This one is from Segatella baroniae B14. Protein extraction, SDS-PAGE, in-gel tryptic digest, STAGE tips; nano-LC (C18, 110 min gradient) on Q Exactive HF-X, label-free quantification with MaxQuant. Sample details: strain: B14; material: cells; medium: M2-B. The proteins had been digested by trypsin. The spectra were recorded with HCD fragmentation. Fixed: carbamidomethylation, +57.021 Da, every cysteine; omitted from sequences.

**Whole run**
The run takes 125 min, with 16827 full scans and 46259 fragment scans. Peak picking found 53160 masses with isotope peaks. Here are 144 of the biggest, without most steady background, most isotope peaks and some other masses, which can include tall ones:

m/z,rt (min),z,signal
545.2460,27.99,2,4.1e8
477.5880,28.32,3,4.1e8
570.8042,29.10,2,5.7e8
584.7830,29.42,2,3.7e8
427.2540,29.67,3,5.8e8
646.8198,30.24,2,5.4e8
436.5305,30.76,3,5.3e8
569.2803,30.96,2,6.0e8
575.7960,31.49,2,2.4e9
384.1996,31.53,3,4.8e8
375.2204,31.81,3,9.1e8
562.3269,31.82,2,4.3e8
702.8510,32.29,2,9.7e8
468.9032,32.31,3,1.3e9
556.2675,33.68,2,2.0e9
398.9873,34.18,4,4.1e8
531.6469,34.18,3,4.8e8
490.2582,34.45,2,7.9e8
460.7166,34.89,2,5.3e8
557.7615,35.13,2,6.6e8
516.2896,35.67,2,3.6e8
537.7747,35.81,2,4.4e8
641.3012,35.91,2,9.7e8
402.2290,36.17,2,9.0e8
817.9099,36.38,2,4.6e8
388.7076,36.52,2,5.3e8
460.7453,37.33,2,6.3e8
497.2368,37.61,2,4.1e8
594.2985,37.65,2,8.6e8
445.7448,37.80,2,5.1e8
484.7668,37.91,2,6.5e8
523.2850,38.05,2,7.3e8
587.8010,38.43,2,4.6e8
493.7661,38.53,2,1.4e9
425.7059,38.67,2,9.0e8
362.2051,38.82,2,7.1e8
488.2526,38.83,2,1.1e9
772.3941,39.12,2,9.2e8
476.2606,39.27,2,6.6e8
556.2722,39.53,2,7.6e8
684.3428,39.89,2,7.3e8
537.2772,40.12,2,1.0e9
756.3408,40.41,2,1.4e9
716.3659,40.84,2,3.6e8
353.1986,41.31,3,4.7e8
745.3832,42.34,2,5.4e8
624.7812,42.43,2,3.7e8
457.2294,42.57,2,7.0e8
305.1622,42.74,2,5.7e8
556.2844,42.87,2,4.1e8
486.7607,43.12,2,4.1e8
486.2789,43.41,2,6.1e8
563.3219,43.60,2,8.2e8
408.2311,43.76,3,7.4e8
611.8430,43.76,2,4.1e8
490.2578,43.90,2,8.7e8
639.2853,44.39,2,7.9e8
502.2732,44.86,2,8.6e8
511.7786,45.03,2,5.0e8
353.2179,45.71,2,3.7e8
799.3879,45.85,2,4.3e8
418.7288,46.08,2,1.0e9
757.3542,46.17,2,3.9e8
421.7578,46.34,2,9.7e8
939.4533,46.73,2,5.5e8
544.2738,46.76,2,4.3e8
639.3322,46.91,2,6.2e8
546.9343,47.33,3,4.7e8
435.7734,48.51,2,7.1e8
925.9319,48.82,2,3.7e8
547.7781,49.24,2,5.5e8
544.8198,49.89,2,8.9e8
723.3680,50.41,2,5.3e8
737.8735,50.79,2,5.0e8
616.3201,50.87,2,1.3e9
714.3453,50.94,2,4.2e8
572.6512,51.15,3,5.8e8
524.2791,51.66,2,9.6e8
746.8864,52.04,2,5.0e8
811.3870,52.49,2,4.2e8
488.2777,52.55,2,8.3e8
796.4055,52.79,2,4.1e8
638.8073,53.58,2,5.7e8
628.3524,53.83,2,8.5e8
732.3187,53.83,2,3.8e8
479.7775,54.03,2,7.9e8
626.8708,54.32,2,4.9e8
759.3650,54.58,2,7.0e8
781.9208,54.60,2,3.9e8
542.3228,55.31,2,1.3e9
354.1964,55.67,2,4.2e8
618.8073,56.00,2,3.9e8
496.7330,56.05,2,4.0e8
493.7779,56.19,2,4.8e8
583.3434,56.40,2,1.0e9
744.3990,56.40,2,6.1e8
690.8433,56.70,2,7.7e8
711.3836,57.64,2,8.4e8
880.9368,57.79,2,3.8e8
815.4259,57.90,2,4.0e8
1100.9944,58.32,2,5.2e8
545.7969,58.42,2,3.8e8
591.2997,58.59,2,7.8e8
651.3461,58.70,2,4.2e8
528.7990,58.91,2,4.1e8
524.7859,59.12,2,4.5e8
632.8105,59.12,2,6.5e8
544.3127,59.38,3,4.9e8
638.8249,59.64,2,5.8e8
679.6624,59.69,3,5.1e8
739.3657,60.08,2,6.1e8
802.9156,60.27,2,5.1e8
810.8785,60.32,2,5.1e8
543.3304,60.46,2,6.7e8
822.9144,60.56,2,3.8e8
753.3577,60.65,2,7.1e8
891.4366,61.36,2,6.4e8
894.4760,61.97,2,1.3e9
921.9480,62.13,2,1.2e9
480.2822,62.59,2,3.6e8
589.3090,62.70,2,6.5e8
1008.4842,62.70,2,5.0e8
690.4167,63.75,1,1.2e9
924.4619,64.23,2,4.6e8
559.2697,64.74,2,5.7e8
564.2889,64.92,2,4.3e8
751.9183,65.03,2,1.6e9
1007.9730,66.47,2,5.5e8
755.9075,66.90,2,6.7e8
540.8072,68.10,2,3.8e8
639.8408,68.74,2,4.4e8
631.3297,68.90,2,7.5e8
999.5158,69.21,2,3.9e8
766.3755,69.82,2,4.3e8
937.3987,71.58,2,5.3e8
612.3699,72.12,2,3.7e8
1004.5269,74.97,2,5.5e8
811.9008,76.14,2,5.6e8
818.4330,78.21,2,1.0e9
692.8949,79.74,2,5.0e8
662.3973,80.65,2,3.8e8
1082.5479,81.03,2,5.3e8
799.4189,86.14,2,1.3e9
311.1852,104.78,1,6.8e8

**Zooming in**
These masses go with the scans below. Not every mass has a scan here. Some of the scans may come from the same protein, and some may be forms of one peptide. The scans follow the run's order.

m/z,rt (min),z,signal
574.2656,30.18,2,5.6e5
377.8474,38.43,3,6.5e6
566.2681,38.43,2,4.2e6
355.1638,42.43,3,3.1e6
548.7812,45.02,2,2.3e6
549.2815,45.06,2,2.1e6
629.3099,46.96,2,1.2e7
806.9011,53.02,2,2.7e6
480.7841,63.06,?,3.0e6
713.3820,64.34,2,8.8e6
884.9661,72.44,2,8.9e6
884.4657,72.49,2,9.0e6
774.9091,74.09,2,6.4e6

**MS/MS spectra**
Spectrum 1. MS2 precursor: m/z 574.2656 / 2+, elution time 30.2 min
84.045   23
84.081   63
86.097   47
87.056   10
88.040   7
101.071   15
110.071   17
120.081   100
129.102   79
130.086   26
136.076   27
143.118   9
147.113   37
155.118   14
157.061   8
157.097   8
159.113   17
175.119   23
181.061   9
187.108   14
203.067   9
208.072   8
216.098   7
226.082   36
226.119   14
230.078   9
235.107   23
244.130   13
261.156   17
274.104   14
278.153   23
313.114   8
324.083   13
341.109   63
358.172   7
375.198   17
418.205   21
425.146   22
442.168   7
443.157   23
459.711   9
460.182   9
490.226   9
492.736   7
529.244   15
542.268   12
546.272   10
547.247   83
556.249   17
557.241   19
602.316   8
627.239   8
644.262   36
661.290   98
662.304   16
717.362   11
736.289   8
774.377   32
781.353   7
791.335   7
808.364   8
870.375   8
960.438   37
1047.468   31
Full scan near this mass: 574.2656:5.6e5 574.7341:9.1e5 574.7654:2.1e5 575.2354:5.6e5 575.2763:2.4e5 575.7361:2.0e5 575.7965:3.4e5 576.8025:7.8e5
Peak identities: 147.113 (y1 +K), 278.153 (y2 +M), 781.353 (y7), 459.711 (y8^2+ +H), 870.375 (b9), 129.102 (y1-H2O), 130.086 (y1-NH3), 717.362 (y7-CH4SO), 542.268 (parent-CH4SO^2+), 84.081 (K-NH3 immonium), 86.097 (L/I immonium), 88.040 (D immonium), 110.071 (H immonium)
Sequence: ATGHAM[Oxidation]GLDMK [0.90]

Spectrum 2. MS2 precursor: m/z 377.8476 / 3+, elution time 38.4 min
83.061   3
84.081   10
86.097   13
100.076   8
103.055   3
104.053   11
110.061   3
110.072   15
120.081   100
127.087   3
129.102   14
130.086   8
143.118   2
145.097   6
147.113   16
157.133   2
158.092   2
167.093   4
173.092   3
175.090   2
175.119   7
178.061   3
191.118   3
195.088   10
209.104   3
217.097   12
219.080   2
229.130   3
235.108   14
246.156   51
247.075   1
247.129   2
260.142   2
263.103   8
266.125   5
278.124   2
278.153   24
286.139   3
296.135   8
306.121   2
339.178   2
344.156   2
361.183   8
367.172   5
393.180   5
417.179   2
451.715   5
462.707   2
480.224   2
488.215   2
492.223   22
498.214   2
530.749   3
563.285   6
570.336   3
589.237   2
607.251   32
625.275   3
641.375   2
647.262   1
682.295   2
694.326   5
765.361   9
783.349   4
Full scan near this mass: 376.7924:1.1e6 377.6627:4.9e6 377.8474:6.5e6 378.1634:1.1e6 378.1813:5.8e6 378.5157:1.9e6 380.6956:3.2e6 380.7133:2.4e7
Compared with scan 1, the neutral mass is about 16.00 Da lighter. Recurring here: scan 1's y1 and y2. Shifted by that mass, divided by the ion's charge: scan 1's y7 to 765.361, y8^2+ to 451.715.
Peak identities: 147.113 (y1 +K), 278.153 (y2 +M), 393.180 (y3 +D), 563.285 (y5 +GL), 694.326 (y6 +M), 765.361 (y7 +A), 451.715 (y8^2+ +H), 480.224 (y9^2+ +G), 530.749 (y10^2+ +T), 173.092 (b2 +AT), 367.172 (b4 +GH), 129.102 (y1-H2O), 130.086 (y1-NH3), 260.142 (y2-H2O), 145.097 (a2), 339.178 (a4), 266.125 (int(GHA)), 278.124 (int(TGH-H2O)), 286.139 (int(GLD)), 296.135 (int(TGH)), 417.179 (int(MGLD)), 84.081 (K-NH3 immonium), 86.097 (L/I immonium), 104.053 (M immonium), 110.072 (H immonium)
Sequence: ATGHAMGLDMK [0.99]

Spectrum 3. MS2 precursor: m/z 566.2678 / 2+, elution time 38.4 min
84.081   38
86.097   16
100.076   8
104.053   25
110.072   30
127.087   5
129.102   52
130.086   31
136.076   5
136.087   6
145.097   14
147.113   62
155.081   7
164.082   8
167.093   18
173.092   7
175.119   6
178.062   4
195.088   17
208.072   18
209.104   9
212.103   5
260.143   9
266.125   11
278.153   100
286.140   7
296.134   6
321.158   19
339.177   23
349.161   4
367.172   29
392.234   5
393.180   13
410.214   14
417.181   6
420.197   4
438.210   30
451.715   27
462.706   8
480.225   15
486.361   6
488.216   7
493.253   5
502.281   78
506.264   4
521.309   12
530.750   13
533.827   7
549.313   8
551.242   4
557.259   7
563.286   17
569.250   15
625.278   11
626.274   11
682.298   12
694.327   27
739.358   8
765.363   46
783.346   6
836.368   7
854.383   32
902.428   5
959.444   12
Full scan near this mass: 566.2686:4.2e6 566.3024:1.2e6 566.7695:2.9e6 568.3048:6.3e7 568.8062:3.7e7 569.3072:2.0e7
Same neutral mass as scan 2, in a different charge state and at about the same time. Recurring here: scan 2's y2, y3, y5, y6, y7, y8^2+, y9^2+ and y10^2+.
Peak identities: 147.113 (y1 +K), 278.153 (y2 +M), 393.180 (y3 +D), 506.264 (y4 +L), 563.286 (y5 +G), 694.327 (y6 +M), 765.363 (y7 +A), 902.428 (y8 +H), 451.715 (y8^2+), 959.444 (y9 +G), 480.225 (y9^2+), 530.750 (y10^2+ +T), 173.092 (b2 +AT), 367.172 (b4 +GH), 438.210 (b5 +A), 569.250 (b6 +M), 626.274 (b7 +G), 739.358 (b8 +L), 854.383 (b9 +D), 129.102 (y1-H2O), 130.086 (y1-NH3), 260.143 (y2-H2O), 155.081 (b2-H2O), 212.103 (b3-H2O), 349.161 (b4-H2O), 420.197 (b5-H2O), 551.242 (b6-H2O), 836.368 (b9-H2O), 145.097 (a2), 339.177 (a4), 410.214 (a5), 557.259 (parent-H2O^2+), 167.093 (int(GH-CO)), 195.088 (int(GH)), 209.104 (int(HA)), 266.125 (int(GHA)), 286.140 (int(GLD)), 296.134 (int(TGH)), 417.181 (int(MGLD)), 84.081 (K-NH3 immonium), 86.097 (L/I immonium), 104.053 (M immonium), 110.072 (H immonium)
Sequence: ATGHAMGLDMK [0.99]

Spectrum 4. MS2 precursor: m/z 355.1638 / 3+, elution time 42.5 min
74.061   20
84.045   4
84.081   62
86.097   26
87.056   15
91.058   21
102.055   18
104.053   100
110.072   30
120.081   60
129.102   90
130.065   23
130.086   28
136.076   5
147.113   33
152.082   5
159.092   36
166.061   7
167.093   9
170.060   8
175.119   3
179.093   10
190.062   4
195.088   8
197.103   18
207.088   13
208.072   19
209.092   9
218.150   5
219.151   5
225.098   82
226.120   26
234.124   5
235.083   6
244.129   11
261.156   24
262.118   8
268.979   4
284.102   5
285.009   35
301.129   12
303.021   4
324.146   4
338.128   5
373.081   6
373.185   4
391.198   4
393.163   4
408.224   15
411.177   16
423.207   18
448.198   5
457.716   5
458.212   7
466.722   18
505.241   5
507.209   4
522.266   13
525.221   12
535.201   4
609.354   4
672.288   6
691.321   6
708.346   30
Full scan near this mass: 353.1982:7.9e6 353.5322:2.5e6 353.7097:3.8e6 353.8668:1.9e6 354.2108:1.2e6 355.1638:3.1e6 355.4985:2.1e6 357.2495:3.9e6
Peak identities: 147.113 (y1 +K), 74.061 (y1^2+), 261.156 (y2 +N), 408.224 (y3 +F), 522.266 (y4 +N), 708.346 (y5 +W), 423.207 (y6^2+ +H), 466.722 (y7^2+ +S), 129.102 (y1-H2O), 130.086 (y1-NH3), 244.129 (y2-NH3), 391.198 (y3-NH3), 505.241 (y4-NH3), 691.321 (y5-NH3), 457.716 (y7-H2O^2+), 458.212 (y7-NH3^2+), 338.128 (b3-H2O), 393.163 (b6-H2O^2+), 197.103 (int(SH-CO)), 207.088 (int(SH-H2O)), 225.098 (int(SH)), 234.124 (int(NF-CO)), 262.118 (int(NF)), 301.129 (int(WN)), 324.146 (int(HW)), 411.177 (int(SHW)), 448.198 (int(WNF)), 525.221 (int(SHWN)), 84.081 (K-NH3 immonium), 87.056 (N immonium), 104.053 (M immonium), 110.072 (H immonium), 120.081 (F immonium), 159.092 (W immonium)
Sequence: MSHWNFNK [0.99]

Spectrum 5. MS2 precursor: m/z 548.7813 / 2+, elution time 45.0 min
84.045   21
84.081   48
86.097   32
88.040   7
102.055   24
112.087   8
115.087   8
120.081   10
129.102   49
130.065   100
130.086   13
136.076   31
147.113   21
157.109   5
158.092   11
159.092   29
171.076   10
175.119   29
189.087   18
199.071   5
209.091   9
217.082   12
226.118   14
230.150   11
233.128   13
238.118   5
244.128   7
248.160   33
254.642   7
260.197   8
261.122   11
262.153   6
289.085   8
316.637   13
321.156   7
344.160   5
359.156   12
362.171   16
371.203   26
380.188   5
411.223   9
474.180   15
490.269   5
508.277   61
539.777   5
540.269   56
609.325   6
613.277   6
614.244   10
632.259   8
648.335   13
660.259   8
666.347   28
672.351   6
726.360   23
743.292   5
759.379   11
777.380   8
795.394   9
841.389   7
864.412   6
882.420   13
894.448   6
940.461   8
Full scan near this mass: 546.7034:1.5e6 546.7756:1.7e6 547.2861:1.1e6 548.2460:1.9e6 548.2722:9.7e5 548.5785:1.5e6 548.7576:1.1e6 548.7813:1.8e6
Peak identities: 175.119 (y1 +R), 613.277 (y5), 726.360 (y6 +L), 841.389 (y7 +D), 940.461 (y8 +V), 371.203 (b3 +RVD), 672.351 (b6 +LGM), 759.379 (b7 +S), 157.109 (y1-H2O), 158.092 (y1-NH3), 321.156 (y2-NH3), 262.153 (b5-H2O^2+), 539.777 (parent-H2O^2+), 540.269 (parent-NH3^2+), 86.097 (L/I immonium), 88.040 (D immonium), 112.087 (R-NH3 immonium), 136.076 (Y immonium)
Sequence: RVDLGMSYR [0.99]

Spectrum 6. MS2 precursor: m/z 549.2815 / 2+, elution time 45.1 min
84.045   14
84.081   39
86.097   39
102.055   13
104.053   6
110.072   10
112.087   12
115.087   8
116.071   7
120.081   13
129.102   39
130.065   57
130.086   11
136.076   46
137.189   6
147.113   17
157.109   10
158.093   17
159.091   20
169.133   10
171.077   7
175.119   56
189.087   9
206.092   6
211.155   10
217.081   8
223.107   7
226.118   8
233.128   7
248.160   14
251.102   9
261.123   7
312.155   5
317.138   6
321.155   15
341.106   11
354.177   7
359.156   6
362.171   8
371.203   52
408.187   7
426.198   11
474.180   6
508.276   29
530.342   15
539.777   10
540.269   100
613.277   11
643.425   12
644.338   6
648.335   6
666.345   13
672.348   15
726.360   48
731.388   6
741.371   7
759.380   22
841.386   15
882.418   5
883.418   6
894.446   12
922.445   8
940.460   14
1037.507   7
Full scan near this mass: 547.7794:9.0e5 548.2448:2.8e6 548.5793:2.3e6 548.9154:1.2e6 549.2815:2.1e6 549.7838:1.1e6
Peak identities: 175.119 (y1 +R), 613.277 (y5), 726.360 (y6 +L), 841.386 (y7 +D), 940.460 (y8 +V), 371.203 (b3 +RVD), 672.348 (b6 +LGM), 759.380 (b7 +S), 922.445 (b8 +Y), 157.109 (y1-H2O), 158.093 (y1-NH3), 321.155 (y2-NH3), 408.187 (y3-NH3), 354.177 (b3-NH3), 741.371 (b7-H2O), 731.388 (a7), 894.446 (a8), 539.777 (parent-H2O^2+), 540.269 (parent-NH3^2+), 223.107 (int(SY-CO)), 251.102 (int(SY)), 86.097 (L/I immonium), 104.053 (M immonium), 112.087 (R-NH3 immonium), 136.076 (Y immonium)
Sequence: RVDLGMSYR isolated at M+1 [0.99]

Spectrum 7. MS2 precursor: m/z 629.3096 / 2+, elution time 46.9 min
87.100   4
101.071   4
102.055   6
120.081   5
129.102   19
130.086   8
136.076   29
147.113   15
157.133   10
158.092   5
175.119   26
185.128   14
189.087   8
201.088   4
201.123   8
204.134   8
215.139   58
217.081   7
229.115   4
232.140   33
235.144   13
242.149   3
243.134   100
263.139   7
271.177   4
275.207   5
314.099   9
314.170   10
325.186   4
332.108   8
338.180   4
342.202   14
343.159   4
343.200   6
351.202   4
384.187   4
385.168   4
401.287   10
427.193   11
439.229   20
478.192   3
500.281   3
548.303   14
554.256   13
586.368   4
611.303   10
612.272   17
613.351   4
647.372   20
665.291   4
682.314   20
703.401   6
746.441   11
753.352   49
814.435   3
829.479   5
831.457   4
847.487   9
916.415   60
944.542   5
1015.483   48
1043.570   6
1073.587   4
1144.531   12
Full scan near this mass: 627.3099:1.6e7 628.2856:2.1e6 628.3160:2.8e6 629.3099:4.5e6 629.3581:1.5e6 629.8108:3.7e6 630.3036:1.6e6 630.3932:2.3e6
Peak identities: 175.119 (y1 +R), 338.180 (y2 +Y), 439.229 (y3 +T), 554.256 (y4 +D), 682.314 (y5 +Q), 753.352 (y6 +A), 916.415 (y7 +Y), 1015.483 (y8 +V), 1144.531 (y9 +E), 243.134 (b2 +IE), 342.202 (b3 +V), 158.092 (y1-NH3), 665.291 (y5-NH3), 215.139 (a2), 189.087 (int(DT-CO)), 217.081 (int(DT)), 235.144 (int(VY-CO)), 263.139 (int(VY)), 478.192 (int(YAQD)), 101.071 (Q immonium), 102.055 (E immonium), 136.076 (Y immonium)
Sequence: IEVYAQDTYR [0.99]
Probable co-eluting peptide: IAELQAELDKK [z=2] - 147.113 (y1), 185.128 (b2), 275.207 (y2), 314.170 (b3), 703.401 (y6), 831.457 (y7), 944.542 (y8), 1073.587 (y9)

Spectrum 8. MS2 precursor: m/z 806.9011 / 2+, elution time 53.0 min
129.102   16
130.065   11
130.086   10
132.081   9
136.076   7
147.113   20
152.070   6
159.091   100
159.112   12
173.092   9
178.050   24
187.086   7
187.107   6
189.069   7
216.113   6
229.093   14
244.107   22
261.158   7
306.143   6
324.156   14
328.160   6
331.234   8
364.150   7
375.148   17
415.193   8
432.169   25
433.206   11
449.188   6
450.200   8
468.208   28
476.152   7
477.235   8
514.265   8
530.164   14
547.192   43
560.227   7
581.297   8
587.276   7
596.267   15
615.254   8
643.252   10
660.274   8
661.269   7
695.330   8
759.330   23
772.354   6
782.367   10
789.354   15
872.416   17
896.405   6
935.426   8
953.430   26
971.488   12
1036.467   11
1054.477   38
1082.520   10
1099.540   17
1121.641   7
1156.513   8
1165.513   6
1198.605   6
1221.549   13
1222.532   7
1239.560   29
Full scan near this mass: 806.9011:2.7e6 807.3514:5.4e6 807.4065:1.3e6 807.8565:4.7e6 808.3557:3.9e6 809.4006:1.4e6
Peak identities: 147.113 (y1 +K), 261.158 (y2 +N), 433.206 (y4 +GD), 596.267 (y5 +Y), 759.330 (y6 +Y), 872.416 (y7 +I), 971.488 (y8 +V), 1099.540 (y9 +Q), 1198.605 (y10 +V), 187.107 (b2 +SV), 415.193 (b4 +NN), 514.265 (b5 +V), 129.102 (y1-H2O), 130.086 (y1-NH3), 477.235 (y8-H2O^2+), 1082.520 (y9-NH3), 159.112 (a2), 328.160 (int(VNN)), 136.076 (Y immonium)
Sequence: SVNNVQVIYYGDNK [0.99]

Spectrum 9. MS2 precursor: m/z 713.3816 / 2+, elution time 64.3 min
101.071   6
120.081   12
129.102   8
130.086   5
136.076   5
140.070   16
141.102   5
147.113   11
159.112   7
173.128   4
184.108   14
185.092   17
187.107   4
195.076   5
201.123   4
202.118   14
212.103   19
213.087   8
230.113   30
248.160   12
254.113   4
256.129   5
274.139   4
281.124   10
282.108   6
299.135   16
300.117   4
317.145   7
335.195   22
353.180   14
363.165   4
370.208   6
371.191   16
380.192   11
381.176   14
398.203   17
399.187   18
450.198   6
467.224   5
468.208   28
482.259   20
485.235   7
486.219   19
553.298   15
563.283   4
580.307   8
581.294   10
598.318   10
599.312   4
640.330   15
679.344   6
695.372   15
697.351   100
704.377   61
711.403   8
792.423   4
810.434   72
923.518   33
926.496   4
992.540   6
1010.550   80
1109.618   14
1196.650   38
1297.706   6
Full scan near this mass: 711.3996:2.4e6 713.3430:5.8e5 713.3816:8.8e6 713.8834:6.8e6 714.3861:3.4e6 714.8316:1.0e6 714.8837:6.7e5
Peak identities: 147.113 (y1 +K), 248.160 (y2 +T), 335.195 (y3 +S), 482.259 (y4 +F), 553.298 (y5 +A), 640.330 (y6 +S), 697.351 (y7 +G), 810.434 (y8 +I), 923.518 (y9 +L), 1010.550 (y10 +S), 1109.618 (y11 +V), 1196.650 (y12 +S), 1297.706 (y13 +T), 230.113 (b2 +QT), 317.145 (b3 +S), 129.102 (y1-H2O), 130.086 (y1-NH3), 679.344 (y7-H2O), 792.423 (y8-H2O), 992.540 (y10-H2O), 212.103 (b2-H2O), 213.087 (b2-NH3), 299.135 (b3-H2O), 300.117 (b3-NH3), 398.203 (b4-H2O), 399.187 (b4-NH3), 485.235 (b5-H2O), 486.219 (b5-NH3), 598.318 (b6-H2O), 711.403 (b7-H2O), 926.496 (b10-H2O), 101.071 (a1), 202.118 (a2), 704.377 (parent-H2O^2+), 159.112 (int(SV-CO)), 173.128 (int(SL-CO)), 187.107 (int(SV)), 201.123 (int(SL)), 256.129 (int(SVS-H2O)), 274.139 (int(SVS)), 363.165 (int(GSAF)), 120.081 (F immonium)
Sequence: QTSVSLIGSAFSTK [0.99]

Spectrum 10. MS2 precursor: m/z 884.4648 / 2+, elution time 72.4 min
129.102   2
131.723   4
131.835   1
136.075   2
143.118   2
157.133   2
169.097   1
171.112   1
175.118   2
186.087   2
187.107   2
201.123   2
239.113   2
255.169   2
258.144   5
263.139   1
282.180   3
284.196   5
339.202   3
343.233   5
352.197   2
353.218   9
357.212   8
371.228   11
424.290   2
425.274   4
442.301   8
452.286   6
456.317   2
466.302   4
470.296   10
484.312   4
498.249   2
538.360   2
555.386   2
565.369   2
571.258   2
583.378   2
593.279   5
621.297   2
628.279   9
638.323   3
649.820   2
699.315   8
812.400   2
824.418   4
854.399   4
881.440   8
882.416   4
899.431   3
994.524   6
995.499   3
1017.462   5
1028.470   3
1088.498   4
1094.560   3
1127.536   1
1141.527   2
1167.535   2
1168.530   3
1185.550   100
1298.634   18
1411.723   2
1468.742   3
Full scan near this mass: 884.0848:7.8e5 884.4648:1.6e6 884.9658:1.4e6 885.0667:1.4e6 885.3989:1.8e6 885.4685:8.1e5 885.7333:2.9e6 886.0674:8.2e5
Peak identities: 175.118 (y1 +R), 638.323 (y5), 854.399 (y7 +SE), 1017.462 (y8 +Y), 1088.498 (y9 +A), 1185.550 (y10 +P), 593.279 (y10^2+), 1298.634 (y11 +I), 649.820 (y11^2+), 1411.723 (y12 +I), 1468.742 (y13 +G), 187.107 (b2 +VS), 357.212 (b4 +LG), 470.296 (b5 +I), 583.378 (b6 +I), 621.297 (y5-NH3), 1167.535 (y10-H2O), 1168.530 (y10-NH3), 169.097 (b2-H2O), 282.180 (b3-H2O), 339.202 (b4-H2O), 452.286 (b5-H2O), 565.369 (b6-H2O), 442.301 (a5), 555.386 (a6), 143.118 (int(LG-CO)), 171.112 (int(LG)), 201.123 (int(SL)), 258.144 (int(SLG)), 284.196 (int(LGI)), 371.228 (int(SLGI)), 136.075 (Y immonium)
Sequence: VSLGIIPAYSENTTFR [0.99]

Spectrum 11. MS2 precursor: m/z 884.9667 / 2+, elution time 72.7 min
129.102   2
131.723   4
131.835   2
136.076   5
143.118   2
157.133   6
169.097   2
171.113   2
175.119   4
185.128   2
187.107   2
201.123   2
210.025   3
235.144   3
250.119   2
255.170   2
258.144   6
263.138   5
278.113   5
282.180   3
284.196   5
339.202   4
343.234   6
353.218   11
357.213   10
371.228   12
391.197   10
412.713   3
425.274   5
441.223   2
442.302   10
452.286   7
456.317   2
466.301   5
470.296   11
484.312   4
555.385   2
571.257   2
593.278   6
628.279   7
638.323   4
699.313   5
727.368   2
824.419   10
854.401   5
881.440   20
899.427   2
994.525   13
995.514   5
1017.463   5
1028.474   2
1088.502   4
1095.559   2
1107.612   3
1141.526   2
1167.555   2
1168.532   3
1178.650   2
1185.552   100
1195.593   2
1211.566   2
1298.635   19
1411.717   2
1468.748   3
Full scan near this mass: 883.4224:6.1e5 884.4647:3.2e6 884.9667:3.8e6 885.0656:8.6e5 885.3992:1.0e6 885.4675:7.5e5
Peak identities: 175.119 (y1 +R), 638.323 (y5), 854.401 (y7 +SE), 1017.463 (y8 +Y), 1088.502 (y9 +A), 1185.552 (y10 +P), 593.278 (y10^2+), 1298.635 (y11 +I), 1411.717 (y12 +I), 1468.748 (y13 +G), 187.107 (b2 +VS), 357.213 (b4 +LG), 470.296 (b5 +I), 1168.532 (y10-NH3), 169.097 (b2-H2O), 282.180 (b3-H2O), 339.202 (b4-H2O), 452.286 (b5-H2O), 442.302 (a5), 143.118 (int(LG-CO)), 171.113 (int(LG)), 201.123 (int(SL)), 258.144 (int(SLG)), 284.196 (int(LGI)), 371.228 (int(SLGI)), 136.076 (Y immonium)
Sequence: VSLGIIPAYSENTTFR isolated at M+1 [0.99]

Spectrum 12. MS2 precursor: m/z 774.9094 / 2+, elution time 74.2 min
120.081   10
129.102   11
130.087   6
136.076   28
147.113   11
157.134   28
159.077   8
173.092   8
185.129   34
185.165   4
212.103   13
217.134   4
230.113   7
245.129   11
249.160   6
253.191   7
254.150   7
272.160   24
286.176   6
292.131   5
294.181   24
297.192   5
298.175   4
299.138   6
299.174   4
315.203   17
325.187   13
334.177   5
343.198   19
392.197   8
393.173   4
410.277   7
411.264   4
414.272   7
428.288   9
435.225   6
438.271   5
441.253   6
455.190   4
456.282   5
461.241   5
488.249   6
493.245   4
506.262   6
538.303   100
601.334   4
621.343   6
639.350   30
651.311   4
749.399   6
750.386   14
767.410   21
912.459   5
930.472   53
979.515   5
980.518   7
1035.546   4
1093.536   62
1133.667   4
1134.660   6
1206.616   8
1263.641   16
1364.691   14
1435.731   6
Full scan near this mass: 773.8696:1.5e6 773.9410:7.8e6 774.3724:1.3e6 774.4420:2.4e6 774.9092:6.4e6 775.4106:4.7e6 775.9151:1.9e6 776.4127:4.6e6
Peak identities: 147.113 (y1 +K), 294.181 (y2 +F), 441.253 (y3 +F), 538.303 (y4 +P), 639.350 (y5 +T), 767.410 (y6 +Q), 930.472 (y7 +Y), 1093.536 (y8 +Y), 1206.616 (y9 +L), 1263.641 (y10 +G), 1364.691 (y11 +T), 1435.731 (y12 +A), 185.129 (b2 +IA), 286.176 (b3 +T), 343.198 (b4 +G), 456.282 (b5 +L), 129.102 (y1-H2O), 130.087 (y1-NH3), 621.343 (y5-H2O), 749.399 (y6-H2O), 750.386 (y6-NH3), 912.459 (y7-H2O), 325.187 (b4-H2O), 438.271 (b5-H2O), 601.334 (b6-H2O), 157.134 (a2), 315.203 (a4), 428.288 (a5), 159.077 (int(TG)), 173.092 (int(AT)), 212.103 (int(QT-H2O)), 217.134 (int(PF-CO)), 230.113 (int(QT)), 245.129 (int(PF)), 254.150 (int(TGL-H2O)), 272.160 (int(TGL)), 292.131 (int(YQ)), 334.177 (int(GLY)), 392.197 (int(PFF)), 435.225 (int(TGLY)), 455.190 (int(YYQ)), 493.245 (int(TPFF)), 120.081 (F immonium), 136.076 (Y immonium)
Sequence: IATGLYYQTPFFK [0.99]

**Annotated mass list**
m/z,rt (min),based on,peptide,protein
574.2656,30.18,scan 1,ATGHAM[Oxidation]GLDMK,TonB-dependent receptor domain protein (D8DWA3)
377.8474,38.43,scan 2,ATGHAMGLDMK,TonB-dependent receptor domain protein (D8DWA3)
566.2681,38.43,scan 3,ATGHAMGLDMK,TonB-dependent receptor domain protein (D8DWA3)
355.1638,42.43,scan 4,MSHWNFNK,TonB-dependent receptor domain protein (D8DWA3)
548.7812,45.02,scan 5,RVDLGMSYR,TonB-dependent receptor domain protein (D8DWA3)
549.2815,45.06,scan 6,RVDLGMSYR isolated at M+1,TonB-dependent receptor domain protein (D8DWA3)
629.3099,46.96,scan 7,IEVYAQDTYR,TonB-dependent receptor domain protein (D8DWA3)
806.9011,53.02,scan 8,SVNNVQVIYYGDNK,TonB-dependent receptor domain protein (D8DWA3)
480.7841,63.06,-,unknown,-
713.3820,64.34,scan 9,QTSVSLIGSAFSTK,TonB-dependent receptor domain protein (D8DWA3)
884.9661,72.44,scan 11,VSLGIIPAYSENTTFR isolated at M+1,TonB-dependent receptor domain protein (D8DWA3)
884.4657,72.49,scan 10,VSLGIIPAYSENTTFR,TonB-dependent receptor domain protein (D8DWA3)
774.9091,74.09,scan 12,IATGLYYQTPFFK,TonB-dependent receptor domain protein (D8DWA3)

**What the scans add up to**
- Scans 1, 2, 3, 4, 5, 6, 7, 8, 9, 10, 11 and 12: 8 peptides of TonB-dependent receptor domain protein (PBR_1931, D8DWA3, Segatella baroniae). These scans cover residues 364-377, 484-493, 511-518, 526-554, 615-639 and 725-733 of its 797 residues.